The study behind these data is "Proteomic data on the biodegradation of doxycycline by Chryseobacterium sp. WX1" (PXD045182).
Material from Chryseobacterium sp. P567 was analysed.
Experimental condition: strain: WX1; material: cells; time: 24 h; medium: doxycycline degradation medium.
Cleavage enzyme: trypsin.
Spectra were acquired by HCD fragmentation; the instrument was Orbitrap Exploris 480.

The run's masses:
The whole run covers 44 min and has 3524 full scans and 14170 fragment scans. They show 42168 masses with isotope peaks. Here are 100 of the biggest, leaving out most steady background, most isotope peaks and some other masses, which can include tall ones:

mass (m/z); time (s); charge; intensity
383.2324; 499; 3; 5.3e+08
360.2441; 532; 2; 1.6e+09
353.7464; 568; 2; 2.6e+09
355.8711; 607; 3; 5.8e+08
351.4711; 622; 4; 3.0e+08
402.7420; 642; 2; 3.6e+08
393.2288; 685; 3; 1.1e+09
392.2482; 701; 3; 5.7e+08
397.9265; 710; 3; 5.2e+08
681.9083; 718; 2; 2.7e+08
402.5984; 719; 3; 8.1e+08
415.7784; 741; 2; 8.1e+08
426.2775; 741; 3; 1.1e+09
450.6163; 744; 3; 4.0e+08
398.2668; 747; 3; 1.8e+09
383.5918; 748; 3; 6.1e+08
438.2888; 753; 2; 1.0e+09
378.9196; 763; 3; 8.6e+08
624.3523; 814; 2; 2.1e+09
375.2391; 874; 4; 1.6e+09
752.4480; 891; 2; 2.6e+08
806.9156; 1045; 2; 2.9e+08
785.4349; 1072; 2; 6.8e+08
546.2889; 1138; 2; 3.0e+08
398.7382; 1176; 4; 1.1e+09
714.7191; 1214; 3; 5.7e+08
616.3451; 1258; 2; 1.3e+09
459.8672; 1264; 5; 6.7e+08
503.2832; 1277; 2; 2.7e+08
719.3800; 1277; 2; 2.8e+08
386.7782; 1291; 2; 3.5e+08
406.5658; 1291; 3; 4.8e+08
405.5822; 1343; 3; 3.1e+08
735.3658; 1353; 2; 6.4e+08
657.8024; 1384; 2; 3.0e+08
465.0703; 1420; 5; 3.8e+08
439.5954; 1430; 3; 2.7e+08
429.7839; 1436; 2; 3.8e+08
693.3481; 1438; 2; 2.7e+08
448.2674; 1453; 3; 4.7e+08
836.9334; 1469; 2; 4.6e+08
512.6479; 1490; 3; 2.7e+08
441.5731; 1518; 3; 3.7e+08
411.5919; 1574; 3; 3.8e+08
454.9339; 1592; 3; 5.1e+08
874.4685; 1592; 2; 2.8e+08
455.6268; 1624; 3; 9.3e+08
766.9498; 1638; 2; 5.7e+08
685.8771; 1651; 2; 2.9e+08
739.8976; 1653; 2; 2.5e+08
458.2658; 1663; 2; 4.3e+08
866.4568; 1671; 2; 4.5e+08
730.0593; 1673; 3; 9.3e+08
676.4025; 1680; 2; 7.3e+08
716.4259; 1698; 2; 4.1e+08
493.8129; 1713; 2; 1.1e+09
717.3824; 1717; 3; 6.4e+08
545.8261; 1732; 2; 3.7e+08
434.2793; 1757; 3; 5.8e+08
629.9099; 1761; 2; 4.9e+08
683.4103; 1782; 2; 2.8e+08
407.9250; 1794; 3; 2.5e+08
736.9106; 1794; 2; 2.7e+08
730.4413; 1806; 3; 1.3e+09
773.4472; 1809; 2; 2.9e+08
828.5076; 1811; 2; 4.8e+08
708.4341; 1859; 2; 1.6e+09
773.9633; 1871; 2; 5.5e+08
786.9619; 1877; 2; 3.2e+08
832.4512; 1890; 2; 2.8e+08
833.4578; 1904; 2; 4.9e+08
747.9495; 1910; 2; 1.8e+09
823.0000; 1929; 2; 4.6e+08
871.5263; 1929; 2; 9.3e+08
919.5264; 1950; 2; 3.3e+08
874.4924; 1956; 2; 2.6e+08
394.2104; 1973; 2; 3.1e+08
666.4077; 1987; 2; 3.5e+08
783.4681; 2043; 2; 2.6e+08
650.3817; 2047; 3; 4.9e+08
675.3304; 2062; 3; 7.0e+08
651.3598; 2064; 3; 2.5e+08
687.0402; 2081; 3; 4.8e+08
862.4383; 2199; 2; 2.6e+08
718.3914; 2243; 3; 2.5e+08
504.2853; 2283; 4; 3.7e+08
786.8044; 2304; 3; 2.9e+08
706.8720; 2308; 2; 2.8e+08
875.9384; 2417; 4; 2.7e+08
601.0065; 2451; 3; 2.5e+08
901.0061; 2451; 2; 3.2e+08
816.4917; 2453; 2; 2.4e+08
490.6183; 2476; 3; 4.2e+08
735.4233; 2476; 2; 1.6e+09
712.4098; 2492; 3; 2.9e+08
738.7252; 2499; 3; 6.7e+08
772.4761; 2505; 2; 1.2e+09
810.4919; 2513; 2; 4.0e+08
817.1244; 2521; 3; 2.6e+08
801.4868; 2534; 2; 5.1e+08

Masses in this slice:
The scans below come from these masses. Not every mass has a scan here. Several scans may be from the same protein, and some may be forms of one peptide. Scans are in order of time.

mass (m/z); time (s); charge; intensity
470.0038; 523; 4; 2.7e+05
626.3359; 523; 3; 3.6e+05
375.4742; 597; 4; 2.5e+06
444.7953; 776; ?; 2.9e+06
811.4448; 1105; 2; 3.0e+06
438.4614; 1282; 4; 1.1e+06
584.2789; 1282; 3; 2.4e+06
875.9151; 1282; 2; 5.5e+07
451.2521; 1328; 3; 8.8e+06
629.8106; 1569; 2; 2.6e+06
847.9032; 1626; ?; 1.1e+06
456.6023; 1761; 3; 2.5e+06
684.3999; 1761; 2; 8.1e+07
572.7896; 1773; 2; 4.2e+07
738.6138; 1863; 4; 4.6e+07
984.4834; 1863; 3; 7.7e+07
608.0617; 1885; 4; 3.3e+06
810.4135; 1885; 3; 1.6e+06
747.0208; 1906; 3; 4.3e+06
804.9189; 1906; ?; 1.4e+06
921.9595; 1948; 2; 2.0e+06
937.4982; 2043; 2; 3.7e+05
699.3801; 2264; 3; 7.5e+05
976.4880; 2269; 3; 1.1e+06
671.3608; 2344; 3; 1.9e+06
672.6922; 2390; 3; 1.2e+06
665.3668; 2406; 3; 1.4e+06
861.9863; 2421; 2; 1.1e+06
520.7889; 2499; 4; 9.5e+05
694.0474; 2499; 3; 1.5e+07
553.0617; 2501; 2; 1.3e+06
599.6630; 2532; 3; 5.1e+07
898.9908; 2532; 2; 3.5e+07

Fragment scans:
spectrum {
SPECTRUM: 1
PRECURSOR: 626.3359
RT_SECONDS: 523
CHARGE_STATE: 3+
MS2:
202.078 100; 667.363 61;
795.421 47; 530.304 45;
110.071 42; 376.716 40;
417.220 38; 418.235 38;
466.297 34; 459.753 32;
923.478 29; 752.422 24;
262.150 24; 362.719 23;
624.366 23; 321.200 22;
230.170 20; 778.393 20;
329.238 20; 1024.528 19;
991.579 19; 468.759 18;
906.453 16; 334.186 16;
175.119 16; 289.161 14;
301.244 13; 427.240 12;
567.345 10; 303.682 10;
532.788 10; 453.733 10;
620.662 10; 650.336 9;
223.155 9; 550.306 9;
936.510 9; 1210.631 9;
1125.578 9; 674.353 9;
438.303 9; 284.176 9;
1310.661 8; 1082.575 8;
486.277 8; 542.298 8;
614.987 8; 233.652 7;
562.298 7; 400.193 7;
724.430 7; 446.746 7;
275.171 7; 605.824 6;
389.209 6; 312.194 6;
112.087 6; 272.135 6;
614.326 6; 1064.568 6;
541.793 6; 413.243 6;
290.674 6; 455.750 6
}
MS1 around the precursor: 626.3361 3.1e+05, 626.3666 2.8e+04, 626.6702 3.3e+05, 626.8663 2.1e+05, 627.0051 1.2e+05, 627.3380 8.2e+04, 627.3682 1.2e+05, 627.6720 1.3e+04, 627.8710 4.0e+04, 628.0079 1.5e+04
Peptide call: (+229.16)-VHTGQTTQQHIQNR (0.99)
Source protein: AraC family transcriptional regulator (EU348_07915, A0A411DLD3, Chryseobacterium indologenes)
Labelled peaks: 175.119 y1+, 289.161 y2+, 417.220 y3+, 530.304 y4+, 667.363 y5+, 334.186 y5++, 795.421 y6+, 923.478 y7+, 1024.528 y8+, 1125.578 y9+, 1310.661 y11+, 329.238 b1+, 466.297 b2+, 233.652 b2++, 567.345 b3+, 284.176 b3++, 624.366 b4+, 752.422 b5+, 376.716 b5++, 427.240 b6++, 1082.575 b8+, 541.793 b8++, 1210.631 b9+, 605.824 b9++, 674.353 b10++, 272.135 y2-NH3+, 400.193 y3-NH3+, 650.336 y5-NH3+, 778.393 y6-NH3+, 906.453 y7-NH3+, 453.733 y7-NH3++, 275.171 b3-H2O++, 303.682 b4-H2O++, 418.235 b6-H2O++, 936.510 b7-H2O+, 468.759 b7-H2O++, 1064.568 b8-H2O+, 532.788 b8-H2O++, 301.244 a1+, 438.303 a2+, 724.430 a5+, 620.662 precursor-NH3+++, 110.071 H immonium, 112.087 R-NH3 immonium, 230.170 cleaved tag

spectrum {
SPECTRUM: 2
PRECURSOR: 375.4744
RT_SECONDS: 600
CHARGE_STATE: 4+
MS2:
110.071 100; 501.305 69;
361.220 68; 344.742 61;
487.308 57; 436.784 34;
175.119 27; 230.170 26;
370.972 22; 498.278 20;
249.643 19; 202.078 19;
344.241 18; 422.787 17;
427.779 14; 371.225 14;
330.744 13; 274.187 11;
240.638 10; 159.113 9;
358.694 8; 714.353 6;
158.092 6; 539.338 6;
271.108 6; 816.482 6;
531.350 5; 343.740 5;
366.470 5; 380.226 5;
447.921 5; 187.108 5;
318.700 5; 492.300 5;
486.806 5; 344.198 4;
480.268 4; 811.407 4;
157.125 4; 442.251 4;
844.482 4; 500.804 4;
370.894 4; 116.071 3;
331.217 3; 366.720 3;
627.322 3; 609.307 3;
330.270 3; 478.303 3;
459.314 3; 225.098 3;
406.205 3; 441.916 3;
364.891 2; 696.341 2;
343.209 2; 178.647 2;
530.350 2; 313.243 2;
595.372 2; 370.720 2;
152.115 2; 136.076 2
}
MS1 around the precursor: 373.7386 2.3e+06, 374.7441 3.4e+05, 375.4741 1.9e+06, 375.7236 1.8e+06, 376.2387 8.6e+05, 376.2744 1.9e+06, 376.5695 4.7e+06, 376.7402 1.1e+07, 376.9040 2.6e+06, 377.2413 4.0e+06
Peptide call: (+229.16)-TK(+229.16)PSQ(+0.98)HSVR (0.99)
Source protein: CTP synthase (pyrG, A0A411DKD5, Chryseobacterium indologenes)
Labelled peaks: 175.119 y1+, 274.187 y2+, 361.220 y3+, 498.278 y4+, 249.643 y4++, 627.322 y5+, 714.353 y6+, 811.407 y7+, 406.205 y7++, 331.217 b1+, 344.742 b2++, 436.784 b4++, 501.305 b5++, 380.226 b6+++, 158.092 y1-NH3+, 343.209 y3-H2O+, 480.268 y4-H2O+, 240.638 y4-H2O++, 609.307 y5-H2O+, 696.341 y6-H2O+, 427.779 b4-H2O++, 492.300 b5-H2O++, 370.972 precursor-H2O++++, 159.113 internal SV-CO, 187.108 internal SV, 225.098 internal HS, 110.071 H immonium, 230.170 cleaved tag, 371.225 precursor-H2O++++ iso1

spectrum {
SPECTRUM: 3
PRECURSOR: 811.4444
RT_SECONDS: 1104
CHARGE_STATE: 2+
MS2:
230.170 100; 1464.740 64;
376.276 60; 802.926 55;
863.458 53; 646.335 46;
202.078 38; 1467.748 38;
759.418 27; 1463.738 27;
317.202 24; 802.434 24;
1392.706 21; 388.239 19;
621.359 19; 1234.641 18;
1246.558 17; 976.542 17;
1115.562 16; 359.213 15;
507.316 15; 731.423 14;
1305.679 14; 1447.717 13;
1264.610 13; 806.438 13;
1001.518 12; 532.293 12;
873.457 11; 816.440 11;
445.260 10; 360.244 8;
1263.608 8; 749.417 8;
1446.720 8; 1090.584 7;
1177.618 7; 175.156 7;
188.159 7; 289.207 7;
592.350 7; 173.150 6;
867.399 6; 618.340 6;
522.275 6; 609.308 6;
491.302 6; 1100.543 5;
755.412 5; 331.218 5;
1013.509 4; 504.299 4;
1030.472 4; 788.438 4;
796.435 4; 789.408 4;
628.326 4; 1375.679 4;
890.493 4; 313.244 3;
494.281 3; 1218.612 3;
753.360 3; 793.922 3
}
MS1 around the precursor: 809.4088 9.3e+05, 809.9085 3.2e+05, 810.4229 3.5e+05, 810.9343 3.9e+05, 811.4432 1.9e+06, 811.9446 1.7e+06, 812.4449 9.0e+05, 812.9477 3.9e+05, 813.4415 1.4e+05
Peptide call: (+229.16)-SAGSNIGGQNMK(+229.16) (0.90)
Source protein: Dipeptidase PepE (pepE, A0A4U8VTY3, Chryseobacterium indologenes)
Labelled peaks: 376.276 y1+, 507.316 y2+, 621.359 y3+, 749.417 y4+, 806.438 y5+, 863.458 y6+, 976.542 y7+, 1090.584 y8+, 1177.618 y9+, 1234.641 y10+, 1305.679 y11+, 317.202 b1+, 388.239 b2+, 445.260 b3+, 532.293 b4+, 646.335 b5+, 759.418 b6+, 816.440 b7+, 873.457 b8+, 1001.518 b9+, 1115.562 b10+, 789.408 y5-NH3+, 609.308 y10-NH3++, 628.326 b5-H2O+, 289.207 a1+, 360.244 a2+, 504.299 a4+, 618.340 a5+, 731.423 a6+, 802.434 precursor-H2O++, 802.926 precursor-NH3++, 230.170 cleaved tag

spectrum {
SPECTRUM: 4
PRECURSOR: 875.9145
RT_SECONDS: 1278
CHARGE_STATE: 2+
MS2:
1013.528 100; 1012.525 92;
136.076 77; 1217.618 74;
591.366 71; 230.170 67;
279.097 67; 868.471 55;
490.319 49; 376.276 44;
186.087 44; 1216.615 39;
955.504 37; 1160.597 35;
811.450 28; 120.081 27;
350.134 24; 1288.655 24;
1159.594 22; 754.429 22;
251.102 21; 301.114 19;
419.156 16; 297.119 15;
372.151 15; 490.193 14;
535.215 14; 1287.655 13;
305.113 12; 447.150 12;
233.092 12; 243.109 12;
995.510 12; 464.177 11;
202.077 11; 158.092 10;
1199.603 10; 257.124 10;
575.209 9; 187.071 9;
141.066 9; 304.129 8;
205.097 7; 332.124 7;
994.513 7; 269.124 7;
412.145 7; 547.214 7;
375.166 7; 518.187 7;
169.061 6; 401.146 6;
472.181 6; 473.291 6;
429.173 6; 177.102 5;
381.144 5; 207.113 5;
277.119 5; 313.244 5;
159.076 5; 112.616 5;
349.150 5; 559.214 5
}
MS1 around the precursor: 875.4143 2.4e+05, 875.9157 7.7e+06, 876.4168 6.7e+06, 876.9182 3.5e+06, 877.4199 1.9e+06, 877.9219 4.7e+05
Peptide call: YDANAGFGSGGYTNK(+229.16) (0.99)
Source protein: Uncharacterized protein (EG352_11610, A0A1Z3W4I5, Chryseobacterium indologenes)
Labelled peaks: 376.276 y1+, 490.319 y2+, 591.366 y3+, 754.429 y4+, 811.450 y5+, 868.471 y6+, 955.504 y7+, 1012.525 y8+, 1159.594 y9+, 1216.615 y10+, 1287.655 y11+, 279.097 b2+, 350.134 b3+, 464.177 b4+, 535.215 b5+, 473.291 y2-NH3+, 994.513 y8-H2O+, 332.124 b3-H2O+, 447.150 b4-NH3+, 518.187 b5-NH3+, 575.209 b6-NH3+, 251.102 a2+, 158.092 internal AN-CO, 159.076 internal DA-CO, 177.102 internal GF-CO, 186.087 internal AN, 187.071 internal DA, 205.097 internal GF, 243.109 internal NAG, 257.124 internal ANA, 301.114 internal DAN, 349.150 internal GFGS, 372.151 internal DANA, 120.081 F immonium, 136.076 Y immonium, 230.170 cleaved tag, 1013.528 y8+ iso1

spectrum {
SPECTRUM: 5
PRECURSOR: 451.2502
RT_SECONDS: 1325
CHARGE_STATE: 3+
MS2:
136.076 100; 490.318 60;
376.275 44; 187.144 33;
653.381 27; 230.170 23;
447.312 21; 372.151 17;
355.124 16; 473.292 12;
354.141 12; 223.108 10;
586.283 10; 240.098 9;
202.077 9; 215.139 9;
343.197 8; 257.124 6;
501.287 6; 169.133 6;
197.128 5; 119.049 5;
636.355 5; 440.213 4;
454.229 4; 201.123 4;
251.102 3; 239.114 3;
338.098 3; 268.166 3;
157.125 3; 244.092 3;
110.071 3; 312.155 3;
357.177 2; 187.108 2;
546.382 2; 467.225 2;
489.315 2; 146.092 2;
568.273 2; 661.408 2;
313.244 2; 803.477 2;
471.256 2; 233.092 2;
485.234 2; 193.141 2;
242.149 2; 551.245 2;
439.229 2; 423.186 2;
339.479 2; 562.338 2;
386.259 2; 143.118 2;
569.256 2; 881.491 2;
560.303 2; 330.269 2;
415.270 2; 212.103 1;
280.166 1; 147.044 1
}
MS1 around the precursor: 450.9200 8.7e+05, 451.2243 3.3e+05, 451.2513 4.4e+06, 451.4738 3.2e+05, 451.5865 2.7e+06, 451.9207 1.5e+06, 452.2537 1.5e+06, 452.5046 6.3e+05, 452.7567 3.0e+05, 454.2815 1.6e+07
Peptide call: TIQQDIYNK(+229.16) (0.99)
Source protein: Proline--tRNA ligase (proS, A0A1Z3VYB5, Chryseobacterium indologenes)
Labelled peaks: 376.275 y1+, 490.318 y2+, 653.381 y3+, 881.491 y5+, 215.139 b2+, 343.197 b3+, 471.256 b4+, 586.283 b5+, 473.292 y2-NH3+, 636.355 y3-NH3+, 560.303 y7-H2O++, 197.128 b2-H2O+, 454.229 b4-NH3+, 568.273 b5-H2O+, 569.256 b5-NH3+, 187.144 a2+, 242.149 internal IQ, 244.092 internal QD, 257.124 internal QQ, 357.177 internal QDI, 372.151 internal QQD, 485.234 internal IQQD, 136.076 Y immonium, 230.170 cleaved tag

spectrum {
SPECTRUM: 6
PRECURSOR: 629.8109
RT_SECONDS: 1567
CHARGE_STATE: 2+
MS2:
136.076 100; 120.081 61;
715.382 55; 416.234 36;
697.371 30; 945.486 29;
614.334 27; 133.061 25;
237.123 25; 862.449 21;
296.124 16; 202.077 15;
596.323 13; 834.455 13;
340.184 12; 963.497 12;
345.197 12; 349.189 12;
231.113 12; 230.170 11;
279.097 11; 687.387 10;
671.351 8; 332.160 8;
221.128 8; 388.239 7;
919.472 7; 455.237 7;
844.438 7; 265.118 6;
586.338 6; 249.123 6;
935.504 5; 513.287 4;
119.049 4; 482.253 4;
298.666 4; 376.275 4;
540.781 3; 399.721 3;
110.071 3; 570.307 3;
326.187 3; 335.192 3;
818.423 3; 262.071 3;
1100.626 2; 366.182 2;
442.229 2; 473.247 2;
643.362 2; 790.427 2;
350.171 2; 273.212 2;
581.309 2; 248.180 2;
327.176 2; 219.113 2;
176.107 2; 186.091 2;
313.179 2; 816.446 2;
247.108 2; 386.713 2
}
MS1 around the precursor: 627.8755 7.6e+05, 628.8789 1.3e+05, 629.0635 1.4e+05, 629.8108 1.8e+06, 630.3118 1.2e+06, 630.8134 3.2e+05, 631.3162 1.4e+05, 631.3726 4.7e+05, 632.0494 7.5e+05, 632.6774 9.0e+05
Peptide call: (+229.16)-DAPTTFTYN (0.99)
Source protein: Uncharacterized protein (EG352_11610, A0A1Z3W4I5, Chryseobacterium indologenes)
Labelled peaks: 133.061 y1+, 296.124 y2+, 345.197 b1+, 416.234 b2+, 513.287 b3+, 614.334 b4+, 715.382 b5+, 862.449 b6+, 963.497 b7+, 279.097 y2-NH3+, 596.323 b4-H2O+, 697.371 b5-H2O+, 844.438 b6-H2O+, 945.486 b7-H2O+, 388.239 a2+, 586.338 a4+, 687.387 a5+, 834.455 a6+, 935.504 a7+, 221.128 internal TF-CO, 231.113 internal TF-H2O, 237.123 internal TY-CO, 247.108 internal TY-H2O, 249.123 internal TF, 265.118 internal TY, 332.160 internal TTF-H2O, 350.171 internal TTF, 120.081 F immonium, 136.076 Y immonium, 230.170 cleaved tag

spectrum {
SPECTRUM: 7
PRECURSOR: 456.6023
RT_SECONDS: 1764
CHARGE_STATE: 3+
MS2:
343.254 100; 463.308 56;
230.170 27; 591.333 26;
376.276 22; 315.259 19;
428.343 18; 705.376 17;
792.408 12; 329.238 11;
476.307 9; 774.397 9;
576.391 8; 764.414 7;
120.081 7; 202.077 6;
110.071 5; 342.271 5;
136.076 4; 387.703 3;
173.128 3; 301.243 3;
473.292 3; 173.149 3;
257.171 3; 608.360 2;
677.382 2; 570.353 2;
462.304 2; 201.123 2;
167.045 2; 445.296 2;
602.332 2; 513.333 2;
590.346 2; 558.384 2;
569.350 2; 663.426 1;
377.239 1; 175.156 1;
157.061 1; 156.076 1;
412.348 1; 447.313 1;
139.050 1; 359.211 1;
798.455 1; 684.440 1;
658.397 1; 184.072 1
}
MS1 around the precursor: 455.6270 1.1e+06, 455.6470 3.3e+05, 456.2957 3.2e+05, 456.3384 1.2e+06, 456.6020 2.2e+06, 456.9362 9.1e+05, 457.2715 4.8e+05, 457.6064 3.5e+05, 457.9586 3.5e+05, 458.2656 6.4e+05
Peptide call: (+229.16)-VFDNSLSK(+229.16) (0.99)
Source protein: alanine dehydrogenase (EU348_16090, A0A411DQH6, Chryseobacterium indologenes)
Labelled peaks: 376.276 y1+, 463.308 y2+, 576.391 y3+, 663.426 y4+, 329.238 b1+, 476.307 b2+, 591.333 b3+, 705.376 b4+, 792.408 b5+, 445.296 y2-H2O+, 558.384 y3-H2O+, 774.397 b5-H2O+, 301.243 a1+, 677.382 a4+, 764.414 a5+, 173.128 internal SL-CO, 201.123 internal SL, 120.081 F immonium, 230.170 cleaved tag

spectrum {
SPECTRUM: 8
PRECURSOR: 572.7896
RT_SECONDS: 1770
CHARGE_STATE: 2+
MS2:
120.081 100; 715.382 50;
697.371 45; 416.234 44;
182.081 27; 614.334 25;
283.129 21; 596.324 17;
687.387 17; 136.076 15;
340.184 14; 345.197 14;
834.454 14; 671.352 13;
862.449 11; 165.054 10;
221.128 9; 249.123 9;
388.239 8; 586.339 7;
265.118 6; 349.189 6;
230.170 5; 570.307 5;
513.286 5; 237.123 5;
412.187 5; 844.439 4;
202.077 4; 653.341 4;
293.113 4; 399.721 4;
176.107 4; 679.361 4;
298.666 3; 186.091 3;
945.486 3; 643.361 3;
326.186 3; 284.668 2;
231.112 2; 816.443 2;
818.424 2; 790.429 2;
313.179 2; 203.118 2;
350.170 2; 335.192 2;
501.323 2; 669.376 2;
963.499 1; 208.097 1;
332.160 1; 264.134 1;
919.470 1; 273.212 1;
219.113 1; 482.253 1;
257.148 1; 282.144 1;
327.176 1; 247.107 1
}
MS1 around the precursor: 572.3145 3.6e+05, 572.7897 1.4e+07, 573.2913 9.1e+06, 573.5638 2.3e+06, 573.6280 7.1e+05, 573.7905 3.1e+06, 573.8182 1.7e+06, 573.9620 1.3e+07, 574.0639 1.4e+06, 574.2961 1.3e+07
Relative to scan 6, this peptide measures about 114.04 Da lighter. Shared peaks include scan 6's b1+, b2+, b3+, b4+, b5+, b6+ and b7+. Shifted by that mass: scan 6's y2+ to 182.081 (y1+ here).
Peptide call: (+229.16)-DAPTTFTY (0.99)
Source protein: Uncharacterized protein (EG352_11610, A0A1Z3W4I5, Chryseobacterium indologenes)
Labelled peaks: 182.081 y1+, 283.129 y2+, 345.197 b1+, 416.234 b2+, 513.286 b3+, 614.334 b4+, 715.382 b5+, 862.449 b6+, 963.499 b7+, 265.118 y2-H2O+, 412.187 y3-H2O+, 596.324 b4-H2O+, 697.371 b5-H2O+, 844.439 b6-H2O+, 945.486 b7-H2O+, 388.239 a2+, 586.339 a4+, 687.387 a5+, 834.454 a6+, 221.128 internal TF-CO, 231.112 internal TF-H2O, 249.123 internal TF, 332.160 internal TTF-H2O, 350.170 internal TTF, 120.081 F immonium, 136.076 Y immonium, 230.170 cleaved tag

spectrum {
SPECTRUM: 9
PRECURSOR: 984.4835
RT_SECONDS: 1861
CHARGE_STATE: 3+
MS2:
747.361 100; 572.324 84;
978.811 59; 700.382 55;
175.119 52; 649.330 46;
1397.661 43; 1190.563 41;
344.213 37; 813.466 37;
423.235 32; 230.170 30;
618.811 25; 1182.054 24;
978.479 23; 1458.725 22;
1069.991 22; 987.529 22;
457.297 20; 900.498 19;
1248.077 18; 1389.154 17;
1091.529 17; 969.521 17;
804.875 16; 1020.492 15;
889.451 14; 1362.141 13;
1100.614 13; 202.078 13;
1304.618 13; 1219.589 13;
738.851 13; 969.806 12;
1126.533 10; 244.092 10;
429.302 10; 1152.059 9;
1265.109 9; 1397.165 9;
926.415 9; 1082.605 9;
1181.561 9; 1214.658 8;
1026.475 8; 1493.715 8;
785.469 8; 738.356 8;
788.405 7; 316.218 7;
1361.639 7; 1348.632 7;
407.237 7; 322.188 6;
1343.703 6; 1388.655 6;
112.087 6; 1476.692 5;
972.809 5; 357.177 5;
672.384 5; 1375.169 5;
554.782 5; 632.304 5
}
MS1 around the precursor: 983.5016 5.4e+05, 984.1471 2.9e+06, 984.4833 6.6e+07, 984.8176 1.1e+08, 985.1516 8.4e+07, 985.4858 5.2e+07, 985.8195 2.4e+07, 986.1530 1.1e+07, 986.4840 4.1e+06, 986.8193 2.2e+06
Peptide call: (+229.16)-NLDQISSINEDQEQAMTRPETFR (0.99)
Source protein: RagB/SusD family nutrient uptake outer membrane protein (EU348_04205, A0A411DJG9, Chryseobacterium indologenes)
Labelled peaks: 175.119 y1+, 322.188 y2+, 423.235 y3+, 649.330 y5+, 554.782 y9++, 618.811 y10++, 1493.715 y12+, 747.361 y12++, 804.875 y13++, 926.415 y15++, 1026.475 y17++, 1069.991 y18++, 1126.533 y19++, 1190.563 y20++, 1248.077 y21++, 1304.618 y22++, 344.213 b1+, 457.297 b2+, 572.324 b3+, 700.382 b4+, 813.466 b5+, 900.498 b6+, 987.529 b7+, 1100.614 b8+, 1214.658 b9+, 1343.703 b10+, 1458.725 b11+, 1152.059 b18++, 1265.109 b20++, 1389.154 b22++, 632.304 y5-NH3+, 788.405 y6-NH3+, 889.451 y7-NH3+, 1020.492 y8-NH3+, 1091.529 y9-NH3+, 1219.589 y10-NH3+, 1348.632 y11-NH3+, 1476.692 y12-NH3+, 738.356 y12-H2O++, 738.851 y12-NH3++, 1181.561 y20-H2O++, 1182.054 y20-NH3++, 969.521 b7-H2O+, 1082.605 b8-H2O+, 316.218 a1+, 429.302 a2+, 672.384 a4+, 785.469 a5+, 978.479 precursor-H2O+++, 978.811 precursor-NH3+++, 244.092 internal DQ, 357.177 internal LDQ, 112.087 R-NH3 immonium, 230.170 cleaved tag

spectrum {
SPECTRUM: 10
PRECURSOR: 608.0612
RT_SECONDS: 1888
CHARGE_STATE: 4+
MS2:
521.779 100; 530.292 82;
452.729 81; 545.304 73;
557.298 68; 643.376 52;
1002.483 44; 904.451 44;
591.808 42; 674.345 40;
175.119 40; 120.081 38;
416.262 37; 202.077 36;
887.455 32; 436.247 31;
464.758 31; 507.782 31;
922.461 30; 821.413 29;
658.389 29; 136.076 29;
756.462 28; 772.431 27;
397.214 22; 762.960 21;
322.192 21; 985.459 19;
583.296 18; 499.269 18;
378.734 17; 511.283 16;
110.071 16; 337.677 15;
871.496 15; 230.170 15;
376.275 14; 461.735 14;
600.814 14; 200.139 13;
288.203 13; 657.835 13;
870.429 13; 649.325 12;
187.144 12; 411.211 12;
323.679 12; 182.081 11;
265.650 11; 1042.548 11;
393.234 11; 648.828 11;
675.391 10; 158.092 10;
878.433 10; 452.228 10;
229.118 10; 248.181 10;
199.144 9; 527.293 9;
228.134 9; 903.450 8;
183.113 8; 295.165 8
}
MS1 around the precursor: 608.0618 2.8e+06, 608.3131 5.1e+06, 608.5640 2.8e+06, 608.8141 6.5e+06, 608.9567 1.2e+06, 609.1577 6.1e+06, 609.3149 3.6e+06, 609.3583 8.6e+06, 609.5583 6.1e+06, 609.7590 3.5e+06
Peptide call: (+229.16)-YHIIN(+0.98)GNASNLDDNLEQIR (0.99)
Source protein: M13 family peptidase (EU348_16575, A0A411DQS2, Chryseobacterium indologenes)
Labelled peaks: 175.119 y1+, 288.203 y2+, 416.262 y3+, 545.304 y4+, 658.389 y5+, 772.431 y6+, 887.455 y7+, 1002.483 y8+, 393.234 b1+, 530.292 b2+, 265.650 b2++, 643.376 b3+, 322.192 b3++, 756.462 b4+, 378.734 b4++, 436.247 b5++, 464.758 b6++, 1042.548 b7+, 521.779 b7++, 557.298 b8++, 600.814 b9++, 657.835 b10++, 158.092 y1-NH3+, 527.293 y4-H2O+, 870.429 y7-NH3+, 985.459 y8-NH3+, 591.808 b9-H2O++, 648.828 b10-H2O++, 649.325 b10-NH3++, 200.139 internal NL-CO, 228.134 internal NL, 229.118 internal IN(+0.98), 110.071 H immonium, 136.076 Y immonium, 230.170 cleaved tag

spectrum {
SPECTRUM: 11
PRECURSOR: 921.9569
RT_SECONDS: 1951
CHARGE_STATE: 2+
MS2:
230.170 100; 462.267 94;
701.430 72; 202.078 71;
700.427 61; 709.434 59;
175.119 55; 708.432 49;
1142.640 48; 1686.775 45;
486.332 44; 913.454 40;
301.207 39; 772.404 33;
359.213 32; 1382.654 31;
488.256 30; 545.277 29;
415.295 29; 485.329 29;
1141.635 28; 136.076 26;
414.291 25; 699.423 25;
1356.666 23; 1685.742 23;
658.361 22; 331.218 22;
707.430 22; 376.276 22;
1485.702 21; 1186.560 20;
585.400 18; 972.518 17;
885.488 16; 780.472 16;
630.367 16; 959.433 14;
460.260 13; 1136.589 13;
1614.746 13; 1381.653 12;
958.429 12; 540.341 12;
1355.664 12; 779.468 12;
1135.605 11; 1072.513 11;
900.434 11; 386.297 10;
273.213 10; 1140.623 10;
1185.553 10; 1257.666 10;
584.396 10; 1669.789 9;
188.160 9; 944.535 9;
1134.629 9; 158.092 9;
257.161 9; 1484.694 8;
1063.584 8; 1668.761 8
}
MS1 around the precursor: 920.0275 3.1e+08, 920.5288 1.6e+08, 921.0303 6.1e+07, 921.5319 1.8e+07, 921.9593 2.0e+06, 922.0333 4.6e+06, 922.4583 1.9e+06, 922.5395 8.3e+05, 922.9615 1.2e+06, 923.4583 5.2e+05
Peptide call: (+229.16)-EEGINLSYMDTSVR (0.99)
Source protein: M13 family peptidase (EU348_16575, A0A411DQS2, Chryseobacterium indologenes)
Labelled peaks: 175.119 y1+, 462.267 y4+, 958.429 y8+, 1185.553 y10+, 1355.664 y12+, 1484.694 y13+, 359.213 b1+, 488.256 b2+, 545.277 b3+, 658.361 b4+, 772.404 b5+, 885.488 b6+, 972.518 b7+, 1381.653 b10+, 158.092 y1-NH3+, 257.161 y2-NH3+, 331.218 a1+, 460.260 a2+, 630.367 a4+, 913.454 precursor-NH3++, 136.076 Y immonium, 230.170 cleaved tag, 959.433 y8+ iso1

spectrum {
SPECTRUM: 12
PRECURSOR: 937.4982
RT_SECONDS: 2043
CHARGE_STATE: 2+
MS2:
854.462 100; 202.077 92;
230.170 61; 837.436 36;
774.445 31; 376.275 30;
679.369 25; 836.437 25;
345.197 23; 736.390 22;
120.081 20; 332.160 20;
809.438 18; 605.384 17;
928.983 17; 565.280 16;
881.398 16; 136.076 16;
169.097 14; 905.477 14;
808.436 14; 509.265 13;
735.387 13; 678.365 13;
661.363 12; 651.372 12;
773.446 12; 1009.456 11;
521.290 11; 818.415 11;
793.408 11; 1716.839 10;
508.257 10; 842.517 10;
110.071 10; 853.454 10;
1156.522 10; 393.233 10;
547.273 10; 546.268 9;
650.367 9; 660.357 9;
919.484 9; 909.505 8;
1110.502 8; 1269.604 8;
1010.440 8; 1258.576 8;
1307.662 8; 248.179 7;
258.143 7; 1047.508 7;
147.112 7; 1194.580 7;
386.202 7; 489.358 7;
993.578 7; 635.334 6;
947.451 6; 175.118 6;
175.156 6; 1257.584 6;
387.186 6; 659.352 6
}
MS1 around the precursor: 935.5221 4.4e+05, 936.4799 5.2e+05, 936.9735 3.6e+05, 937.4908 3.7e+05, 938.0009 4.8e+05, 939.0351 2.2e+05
Peptide call: (+229.16)-YQNMDQFITQK(+229.16) (0.99)
Source protein: M13 family peptidase (EU348_16575, A0A411DQS2, Chryseobacterium indologenes)
Labelled peaks: 376.275 y1+, 605.384 y3+, 993.578 y6+, 393.233 b1+, 521.290 b2+, 635.334 b3+, 881.398 b5+, 1009.456 b6+, 1156.522 b7+, 1269.604 b8+, 928.983 precursor-NH3++, 120.081 F immonium, 136.076 Y immonium, 230.170 cleaved tag

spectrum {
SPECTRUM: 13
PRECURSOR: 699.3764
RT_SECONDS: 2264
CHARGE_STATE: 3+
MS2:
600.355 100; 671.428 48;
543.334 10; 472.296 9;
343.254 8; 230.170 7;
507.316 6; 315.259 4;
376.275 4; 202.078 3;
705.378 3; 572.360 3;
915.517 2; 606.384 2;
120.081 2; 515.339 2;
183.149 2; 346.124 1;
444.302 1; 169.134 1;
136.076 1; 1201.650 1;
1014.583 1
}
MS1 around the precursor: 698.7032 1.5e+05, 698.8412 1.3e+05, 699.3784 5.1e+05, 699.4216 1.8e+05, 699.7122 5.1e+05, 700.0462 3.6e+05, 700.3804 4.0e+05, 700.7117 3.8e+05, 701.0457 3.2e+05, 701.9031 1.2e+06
Peptide call: (+229.16)-LNM(+15.99)TPIVTEDMVMK(+229.16) (0.90)
Source protein: alanine dehydrogenase (EU348_16090, A0A411DQH6, Chryseobacterium indologenes)
Labelled peaks: 376.275 y1+, 507.316 y2+, 606.384 y3+, 343.254 b1+, 705.378 b4+, 915.517 b6+, 1014.583 b7+, 315.259 a1+, 230.170 cleaved tag

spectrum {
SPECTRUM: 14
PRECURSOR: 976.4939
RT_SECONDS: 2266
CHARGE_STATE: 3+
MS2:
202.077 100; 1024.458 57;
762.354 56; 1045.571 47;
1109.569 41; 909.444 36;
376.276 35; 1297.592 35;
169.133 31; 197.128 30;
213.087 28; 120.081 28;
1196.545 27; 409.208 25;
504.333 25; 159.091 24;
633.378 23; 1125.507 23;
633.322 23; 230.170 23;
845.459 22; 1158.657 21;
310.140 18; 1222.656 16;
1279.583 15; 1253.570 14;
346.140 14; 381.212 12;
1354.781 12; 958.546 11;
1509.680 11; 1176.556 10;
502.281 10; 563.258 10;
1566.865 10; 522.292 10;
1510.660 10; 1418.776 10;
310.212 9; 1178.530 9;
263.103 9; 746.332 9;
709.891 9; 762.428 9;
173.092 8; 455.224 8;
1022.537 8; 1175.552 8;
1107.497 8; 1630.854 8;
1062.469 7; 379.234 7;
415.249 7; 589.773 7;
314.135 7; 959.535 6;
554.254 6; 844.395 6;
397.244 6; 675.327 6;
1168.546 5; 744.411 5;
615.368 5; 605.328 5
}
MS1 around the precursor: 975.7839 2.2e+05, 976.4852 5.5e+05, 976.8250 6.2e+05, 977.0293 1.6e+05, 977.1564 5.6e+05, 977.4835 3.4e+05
Peptide call: (+229.16)-ANSMEFDTATPDPVISLM(+15.99)EEQK(+229.16) (0.90)
Source protein: CTP synthase (pyrG, A0A411DKD5, Chryseobacterium indologenes)
Labelled peaks: 376.276 y1+, 504.333 y2+, 633.378 y3+, 1022.537 y6+, 1109.569 y7+, 1222.656 y8+, 1418.776 y10+, 709.891 y10++, 1630.854 y12+, 415.249 b2+, 502.281 b3+, 633.322 b4+, 1024.458 b7+, 1125.507 b8+, 1196.545 b9+, 1297.592 b10+, 1509.680 b12+, 615.368 y3-H2O+, 744.411 y4-H2O+, 845.459 y5-CH4SO+, 1045.571 y7-CH4SO+, 1158.657 y8-CH4SO+, 1354.781 y10-CH4SO+, 1566.865 y12-CH4SO+, 1107.497 b8-H2O+, 1178.530 b9-H2O+, 1279.583 b10-H2O+, 605.328 a4+, 1168.546 a9+, 169.133 internal PV-CO, 173.092 internal TA, 197.128 internal PV, 213.087 internal PD, 263.103 internal FD, 310.140 internal PDP, 310.212 internal PVI, 314.135 internal TPD, 397.244 internal PVIS, 409.208 internal PDPV, 522.292 internal PDPVI, 120.081 F immonium, 230.170 cleaved tag

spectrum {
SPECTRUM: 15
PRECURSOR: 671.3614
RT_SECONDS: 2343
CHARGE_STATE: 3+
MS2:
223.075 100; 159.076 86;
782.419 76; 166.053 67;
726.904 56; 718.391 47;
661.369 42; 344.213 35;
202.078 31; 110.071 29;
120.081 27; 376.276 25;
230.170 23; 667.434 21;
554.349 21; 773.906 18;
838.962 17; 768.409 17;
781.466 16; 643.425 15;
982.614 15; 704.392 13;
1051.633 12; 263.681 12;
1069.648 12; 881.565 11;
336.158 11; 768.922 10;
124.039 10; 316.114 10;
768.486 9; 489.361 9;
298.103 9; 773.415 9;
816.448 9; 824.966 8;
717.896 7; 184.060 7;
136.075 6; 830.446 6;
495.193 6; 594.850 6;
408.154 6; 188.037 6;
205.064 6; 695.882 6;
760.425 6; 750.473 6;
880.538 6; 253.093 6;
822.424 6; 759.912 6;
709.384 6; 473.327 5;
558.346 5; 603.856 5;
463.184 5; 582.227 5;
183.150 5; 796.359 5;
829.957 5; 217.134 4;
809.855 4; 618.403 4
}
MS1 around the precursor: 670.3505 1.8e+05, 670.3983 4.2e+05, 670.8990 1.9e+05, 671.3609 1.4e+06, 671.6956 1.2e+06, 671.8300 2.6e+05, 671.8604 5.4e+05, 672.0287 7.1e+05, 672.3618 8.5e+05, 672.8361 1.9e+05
Peptide call: (+229.16)-NPIITLTSHDNQLLGM(+15.99) (0.99)
Source protein: Large ribosomal subunit protein uL6 (rplF, A0A1Z3W7M0, Chryseobacterium indologenes)
Labelled peaks: 166.053 y1+, 223.075 y2+, 336.158 y3+, 344.213 b1+, 554.349 b3+, 667.434 b4+, 768.486 b5+, 881.565 b6+, 982.614 b7+, 1069.648 b8+, 603.856 b9++, 661.369 b10++, 718.391 b11++, 782.419 b12++, 838.962 b13++, 159.076 y2-CH4SO+, 205.064 y2-H2O+, 750.473 b5-H2O+, 1051.633 b8-H2O+, 594.850 b9-H2O++, 709.384 b11-H2O++, 773.415 b12-H2O++, 773.906 b12-NH3++, 829.957 b13-H2O++, 830.446 b13-NH3++, 253.093 internal HD, 495.193 internal HDNQ, 110.071 H immonium, 230.170 cleaved tag

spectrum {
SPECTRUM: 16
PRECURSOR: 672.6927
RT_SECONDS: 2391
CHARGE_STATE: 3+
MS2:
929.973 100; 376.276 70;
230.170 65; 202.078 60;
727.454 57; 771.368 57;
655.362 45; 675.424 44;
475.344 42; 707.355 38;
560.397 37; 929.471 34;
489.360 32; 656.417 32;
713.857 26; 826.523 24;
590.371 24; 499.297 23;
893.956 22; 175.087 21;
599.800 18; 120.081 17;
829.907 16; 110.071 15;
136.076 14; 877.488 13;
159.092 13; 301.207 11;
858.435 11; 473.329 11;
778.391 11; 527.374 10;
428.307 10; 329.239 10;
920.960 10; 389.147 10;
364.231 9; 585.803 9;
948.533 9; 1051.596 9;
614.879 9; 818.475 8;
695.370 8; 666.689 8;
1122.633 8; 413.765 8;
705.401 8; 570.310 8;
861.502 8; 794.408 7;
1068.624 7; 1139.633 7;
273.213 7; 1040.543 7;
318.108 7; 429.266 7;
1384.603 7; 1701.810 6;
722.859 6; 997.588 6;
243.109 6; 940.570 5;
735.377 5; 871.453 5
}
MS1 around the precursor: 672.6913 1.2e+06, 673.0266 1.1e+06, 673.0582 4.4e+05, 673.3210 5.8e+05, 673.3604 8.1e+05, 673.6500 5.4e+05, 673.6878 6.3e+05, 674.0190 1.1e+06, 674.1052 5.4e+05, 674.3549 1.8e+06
Peptide call: (+229.16)-AQYDAVVAELDDVK(+229.16), carrying a sodium ion in place of a proton (+21.982 Da) at an undetermined site (0.90)
Source protein: Biotin/lipoyl-binding protein (EU348_02920, A0A411DIS1, Chryseobacterium indologenes)
Labelled peaks: 376.276 y1+, 475.344 y2+, 590.371 y3+, 705.401 y4+, 818.475 y5+, 1040.543 y7+, 570.310 y8++, 655.362 y10++, 794.408 y12++, 858.435 y13++, 301.207 b1+, 429.266 b2+, 707.355 b4+, 778.391 b5+, 273.213 a1+, 666.689 precursor-H2O+++, 136.076 Y immonium, 230.170 cleaved tag

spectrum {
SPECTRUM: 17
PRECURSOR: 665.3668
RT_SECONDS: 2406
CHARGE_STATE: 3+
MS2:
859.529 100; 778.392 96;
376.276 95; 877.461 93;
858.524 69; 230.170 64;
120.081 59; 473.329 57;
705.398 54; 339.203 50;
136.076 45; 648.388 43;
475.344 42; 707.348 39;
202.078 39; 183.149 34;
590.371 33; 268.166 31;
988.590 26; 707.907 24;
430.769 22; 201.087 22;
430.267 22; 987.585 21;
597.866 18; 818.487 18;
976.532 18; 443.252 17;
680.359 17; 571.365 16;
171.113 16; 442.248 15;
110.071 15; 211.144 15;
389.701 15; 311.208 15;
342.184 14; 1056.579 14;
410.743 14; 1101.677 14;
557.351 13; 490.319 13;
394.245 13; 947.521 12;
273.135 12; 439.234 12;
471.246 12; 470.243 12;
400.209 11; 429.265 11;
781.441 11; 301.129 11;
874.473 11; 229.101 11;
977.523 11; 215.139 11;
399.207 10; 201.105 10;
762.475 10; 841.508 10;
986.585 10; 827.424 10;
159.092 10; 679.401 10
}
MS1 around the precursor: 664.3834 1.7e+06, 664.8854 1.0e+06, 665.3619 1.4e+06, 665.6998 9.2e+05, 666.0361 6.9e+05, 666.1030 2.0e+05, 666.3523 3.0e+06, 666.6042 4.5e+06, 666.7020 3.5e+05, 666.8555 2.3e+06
Relative to scan 16, the neutral mass is about 21.98 Da lighter. Shared peaks include that scan's b2+, b5+, y1+, y2+, y3+, y4+ and y5+.
Peptide call: (+229.16)-AQYDAVVAELDDVK(+229.16) (0.99)
Source protein: Biotin/lipoyl-binding protein (EU348_02920, A0A411DIS1, Chryseobacterium indologenes)
Labelled peaks: 376.276 y1+, 475.344 y2+, 590.371 y3+, 705.398 y4+, 818.487 y5+, 947.521 y6+, 429.265 b2+, 778.392 b5+, 877.461 b6+, 976.532 b7+, 136.076 Y immonium, 230.170 cleaved tag

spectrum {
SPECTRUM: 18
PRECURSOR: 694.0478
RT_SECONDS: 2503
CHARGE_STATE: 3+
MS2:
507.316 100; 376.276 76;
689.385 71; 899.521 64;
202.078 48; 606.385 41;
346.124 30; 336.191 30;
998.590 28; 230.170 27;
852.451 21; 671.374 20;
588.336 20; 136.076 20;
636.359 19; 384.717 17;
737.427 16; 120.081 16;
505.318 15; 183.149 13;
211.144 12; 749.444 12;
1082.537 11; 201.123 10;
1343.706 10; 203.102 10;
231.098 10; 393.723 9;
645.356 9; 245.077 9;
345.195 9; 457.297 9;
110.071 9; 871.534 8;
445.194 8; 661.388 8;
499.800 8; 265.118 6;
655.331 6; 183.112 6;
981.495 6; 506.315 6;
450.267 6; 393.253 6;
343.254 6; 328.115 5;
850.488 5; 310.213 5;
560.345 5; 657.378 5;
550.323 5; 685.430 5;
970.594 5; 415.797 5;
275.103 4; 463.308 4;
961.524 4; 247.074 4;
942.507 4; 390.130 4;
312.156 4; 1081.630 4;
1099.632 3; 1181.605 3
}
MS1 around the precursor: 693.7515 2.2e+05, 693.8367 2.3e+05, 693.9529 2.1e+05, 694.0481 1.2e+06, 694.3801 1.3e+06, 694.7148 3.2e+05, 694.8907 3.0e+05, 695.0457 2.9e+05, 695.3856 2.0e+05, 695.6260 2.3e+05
Compared with scan 13, this peptide measures about 15.99 Da lighter. Shared peaks include that scan's b1+, y1+, y2+ and y3+. Moved by the same mass: scan 13's b4+ to 689.385, b6+ to 899.521, b7+ to 998.590.
Peptide call: (+229.16)-LNMTPIVTEDMVMK(+229.16) (0.99)
Source protein: alanine dehydrogenase (EU348_16090, A0A411DQH6, Chryseobacterium indologenes)
Labelled peaks: 376.276 y1+, 507.316 y2+, 606.385 y3+, 737.427 y4+, 852.451 y5+, 981.495 y6+, 1082.537 y7+, 1181.605 y8+, 343.254 b1+, 457.297 b2+, 588.336 b3+, 689.385 b4+, 899.521 b6+, 998.590 b7+, 1099.632 b8+, 1343.706 b10+, 671.374 b4-H2O+, 1081.630 b8-H2O+, 560.345 a3+, 661.388 a4+, 970.594 a7+, 183.112 internal VT-H2O, 183.149 internal PI-CO, 201.123 internal VT, 203.102 internal TE-CO, 211.144 internal PI, 231.098 internal TE, 245.077 internal ED, 247.074 internal DM, 310.213 internal PIV, 328.115 internal TED-H2O, 346.124 internal TED, 445.194 internal VTED, 655.331 internal PIVTED, 230.170 cleaved tag

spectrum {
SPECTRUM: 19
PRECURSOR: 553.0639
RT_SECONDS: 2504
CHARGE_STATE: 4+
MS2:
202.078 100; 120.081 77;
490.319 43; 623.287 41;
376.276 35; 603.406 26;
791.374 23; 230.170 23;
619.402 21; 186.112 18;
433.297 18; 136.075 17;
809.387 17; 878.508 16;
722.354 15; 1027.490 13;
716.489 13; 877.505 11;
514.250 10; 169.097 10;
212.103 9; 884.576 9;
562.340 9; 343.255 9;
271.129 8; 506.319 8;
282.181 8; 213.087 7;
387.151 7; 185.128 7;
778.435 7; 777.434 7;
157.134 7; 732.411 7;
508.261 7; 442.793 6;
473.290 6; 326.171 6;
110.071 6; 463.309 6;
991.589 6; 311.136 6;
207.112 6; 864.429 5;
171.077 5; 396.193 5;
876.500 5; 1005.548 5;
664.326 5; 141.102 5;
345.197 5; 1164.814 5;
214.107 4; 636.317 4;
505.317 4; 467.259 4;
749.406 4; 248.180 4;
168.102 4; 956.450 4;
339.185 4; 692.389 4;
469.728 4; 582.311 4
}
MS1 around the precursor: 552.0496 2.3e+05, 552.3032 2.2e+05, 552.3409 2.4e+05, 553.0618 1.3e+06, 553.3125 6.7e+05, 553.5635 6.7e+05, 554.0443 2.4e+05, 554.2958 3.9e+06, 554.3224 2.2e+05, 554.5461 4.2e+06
Peptide call: (+229.16)-DYDVSFAIANPALLNK(+229.16) (0.99)
Source protein: Type IX secretion system protein PorQ (porQ, A0A411DTG8, Chryseobacterium indologenes)
Labelled peaks: 376.276 y1+, 490.319 y2+, 603.406 y3+, 716.489 y4+, 884.576 y6+, 442.793 y6++, 345.197 b1+, 508.261 b2+, 623.287 b3+, 722.354 b4+, 809.387 b5+, 956.450 b6+, 1027.490 b7+, 473.290 y2-NH3+, 791.374 b5-H2O+, 141.102 internal PA-CO, 157.134 internal AI-CO, 169.097 internal PA, 185.128 internal AI, 212.103 internal NP, 282.181 internal PAL, 120.081 F immonium, 136.075 Y immonium, 230.170 cleaved tag

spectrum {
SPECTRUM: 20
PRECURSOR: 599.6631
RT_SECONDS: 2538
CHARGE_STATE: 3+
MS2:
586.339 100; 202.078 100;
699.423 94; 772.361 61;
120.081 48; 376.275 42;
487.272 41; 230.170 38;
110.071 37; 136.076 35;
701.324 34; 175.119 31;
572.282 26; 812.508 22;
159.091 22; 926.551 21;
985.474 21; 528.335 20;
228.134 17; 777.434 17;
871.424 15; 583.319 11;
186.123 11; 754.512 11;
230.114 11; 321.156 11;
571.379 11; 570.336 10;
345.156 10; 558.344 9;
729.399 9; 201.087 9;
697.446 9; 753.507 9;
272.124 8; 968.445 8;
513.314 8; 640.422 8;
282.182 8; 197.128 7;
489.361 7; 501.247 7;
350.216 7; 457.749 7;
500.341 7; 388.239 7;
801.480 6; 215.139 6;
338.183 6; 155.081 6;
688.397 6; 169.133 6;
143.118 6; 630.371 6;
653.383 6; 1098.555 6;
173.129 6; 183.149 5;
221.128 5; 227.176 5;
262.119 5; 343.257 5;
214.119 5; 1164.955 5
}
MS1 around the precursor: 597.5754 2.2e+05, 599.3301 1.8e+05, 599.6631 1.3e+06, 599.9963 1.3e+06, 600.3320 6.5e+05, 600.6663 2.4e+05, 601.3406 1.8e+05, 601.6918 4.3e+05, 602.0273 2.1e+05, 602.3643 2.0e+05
Peptide call: (+229.16)-GAEVLLNVAEAYYR (0.99)
Source protein: RagB/SusD family nutrient uptake outer membrane protein (EU348_04205, A0A411DJG9, Chryseobacterium indologenes)
Labelled peaks: 175.119 y1+, 338.183 y2+, 501.247 y3+, 572.282 y4+, 701.324 y5+, 772.361 y6+, 871.424 y7+, 985.474 y8+, 1098.555 y9+, 487.272 b3+, 586.339 b4+, 699.423 b5+, 812.508 b6+, 926.551 b7+, 321.156 y2-NH3+, 968.445 y8-NH3+, 558.344 a4+, 186.123 internal NV-CO, 201.087 internal AE, 214.119 internal NV, 227.176 internal LL, 228.134 internal LN, 272.124 internal AEA, 136.076 Y immonium, 230.170 cleaved tag

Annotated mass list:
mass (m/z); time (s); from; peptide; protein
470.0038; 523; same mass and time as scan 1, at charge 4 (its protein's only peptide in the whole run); (+229.16)-VHTGQTTQQHIQNR; AraC family transcriptional regulator (A0A411DLD3) (rests on one peptide)
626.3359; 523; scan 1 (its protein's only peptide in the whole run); (+229.16)-VHTGQTTQQHIQNR; AraC family transcriptional regulator (A0A411DLD3) (rests on one peptide)
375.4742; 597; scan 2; (+229.16)-TK(+229.16)PSQ(+0.98)HSVR; pyrG
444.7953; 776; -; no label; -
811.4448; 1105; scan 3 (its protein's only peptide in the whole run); (+229.16)-SAGSNIGGQNMK(+229.16); pepE (rests on one peptide)
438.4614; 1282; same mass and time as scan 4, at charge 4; YDANAGFGSGGYTNK(+229.16); Uncharacterized protein (A0A1Z3W4I5)
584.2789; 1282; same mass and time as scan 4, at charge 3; YDANAGFGSGGYTNK(+229.16); Uncharacterized protein (A0A1Z3W4I5)
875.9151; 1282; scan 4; YDANAGFGSGGYTNK(+229.16); Uncharacterized protein (A0A1Z3W4I5)
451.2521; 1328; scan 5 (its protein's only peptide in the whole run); TIQQDIYNK(+229.16); proS (rests on one peptide)
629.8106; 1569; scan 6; (+229.16)-DAPTTFTYN; Uncharacterized protein (A0A1Z3W4I5)
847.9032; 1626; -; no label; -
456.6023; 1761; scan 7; (+229.16)-VFDNSLSK(+229.16); alanine dehydrogenase (A0A411DQH6)
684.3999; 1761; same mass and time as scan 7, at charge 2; (+229.16)-VFDNSLSK(+229.16); alanine dehydrogenase (A0A411DQH6)
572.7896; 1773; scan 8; (+229.16)-DAPTTFTY; Uncharacterized protein (A0A1Z3W4I5)
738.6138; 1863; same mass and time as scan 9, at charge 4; (+229.16)-NLDQISSINEDQEQAMTRPETFR; RagB/SusD family nutrient uptake outer membrane protein (A0A411DJG9)
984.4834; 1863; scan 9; (+229.16)-NLDQISSINEDQEQAMTRPETFR; RagB/SusD family nutrient uptake outer membrane protein (A0A411DJG9)
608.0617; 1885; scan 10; (+229.16)-YHIIN(+0.98)GNASNLDDNLEQIR; M13 family peptidase (A0A411DQS2)
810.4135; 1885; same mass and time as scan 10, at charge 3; (+229.16)-YHIIN(+0.98)GNASNLDDNLEQIR; M13 family peptidase (A0A411DQS2)
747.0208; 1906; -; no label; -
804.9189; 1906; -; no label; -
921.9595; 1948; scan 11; (+229.16)-EEGINLSYMDTSVR; M13 family peptidase (A0A411DQS2)
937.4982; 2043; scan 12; (+229.16)-YQNMDQFITQK(+229.16); M13 family peptidase (A0A411DQS2)
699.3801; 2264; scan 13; (+229.16)-LNM(+15.99)TPIVTEDMVMK(+229.16); alanine dehydrogenase (A0A411DQH6)
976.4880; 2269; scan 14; (+229.16)-ANSMEFDTATPDPVISLM(+15.99)EEQK(+229.16); pyrG
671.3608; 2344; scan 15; (+229.16)-NPIITLTSHDNQLLGM(+15.99); rplF
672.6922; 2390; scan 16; (+229.16)-AQYDAVVAELDDVK(+229.16) and a sodium ion in place of a proton (+21.982 Da), position not fixed by the fragments; Biotin/lipoyl-binding protein (A0A411DIS1)
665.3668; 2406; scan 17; (+229.16)-AQYDAVVAELDDVK(+229.16); Biotin/lipoyl-binding protein (A0A411DIS1)
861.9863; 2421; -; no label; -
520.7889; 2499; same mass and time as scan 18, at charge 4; (+229.16)-LNMTPIVTEDMVMK(+229.16); alanine dehydrogenase (A0A411DQH6)
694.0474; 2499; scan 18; (+229.16)-LNMTPIVTEDMVMK(+229.16); alanine dehydrogenase (A0A411DQH6)
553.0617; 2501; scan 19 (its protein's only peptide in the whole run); (+229.16)-DYDVSFAIANPALLNK(+229.16); porQ (rests on one peptide)
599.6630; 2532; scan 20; (+229.16)-GAEVLLNVAEAYYR; RagB/SusD family nutrient uptake outer membrane protein (A0A411DJG9)
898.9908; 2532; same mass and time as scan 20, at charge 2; (+229.16)-GAEVLLNVAEAYYR; RagB/SusD family nutrient uptake outer membrane protein (A0A411DJG9)

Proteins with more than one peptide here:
- Scans 2 and 14: 2 peptides of CTP synthase (pyrG, A0A411DKD5, Chryseobacterium indologenes). These scans cover residues 192-200 and 405-426 of its 535 residues.
- Scans 4, 6 and 8: 3 peptides of Uncharacterized protein (EG352_11610, A0A1Z3W4I5, Chryseobacterium indologenes). These scans cover residues 78-86 and 158-172 of its 196 residues.
- Scans 7, 13 and 18: 2 peptides of alanine dehydrogenase (EU348_16090, A0A411DQH6, Chryseobacterium indologenes). These scans cover residues 222-229 and 268-281 of its 396 residues.
- Scans 9 and 20: 2 peptides of RagB/SusD family nutrient uptake outer membrane protein (EU348_04205, A0A411DJG9, Chryseobacterium indologenes). These scans cover residues 25-47 and 363-376 of its 486 residues.
- Scans 10, 11 and 12: 3 peptides of M13 family peptidase (EU348_16575, A0A411DQS2, Chryseobacterium indologenes). These scans cover residues 48-61, 305-315 and 326-344 of its 698 residues.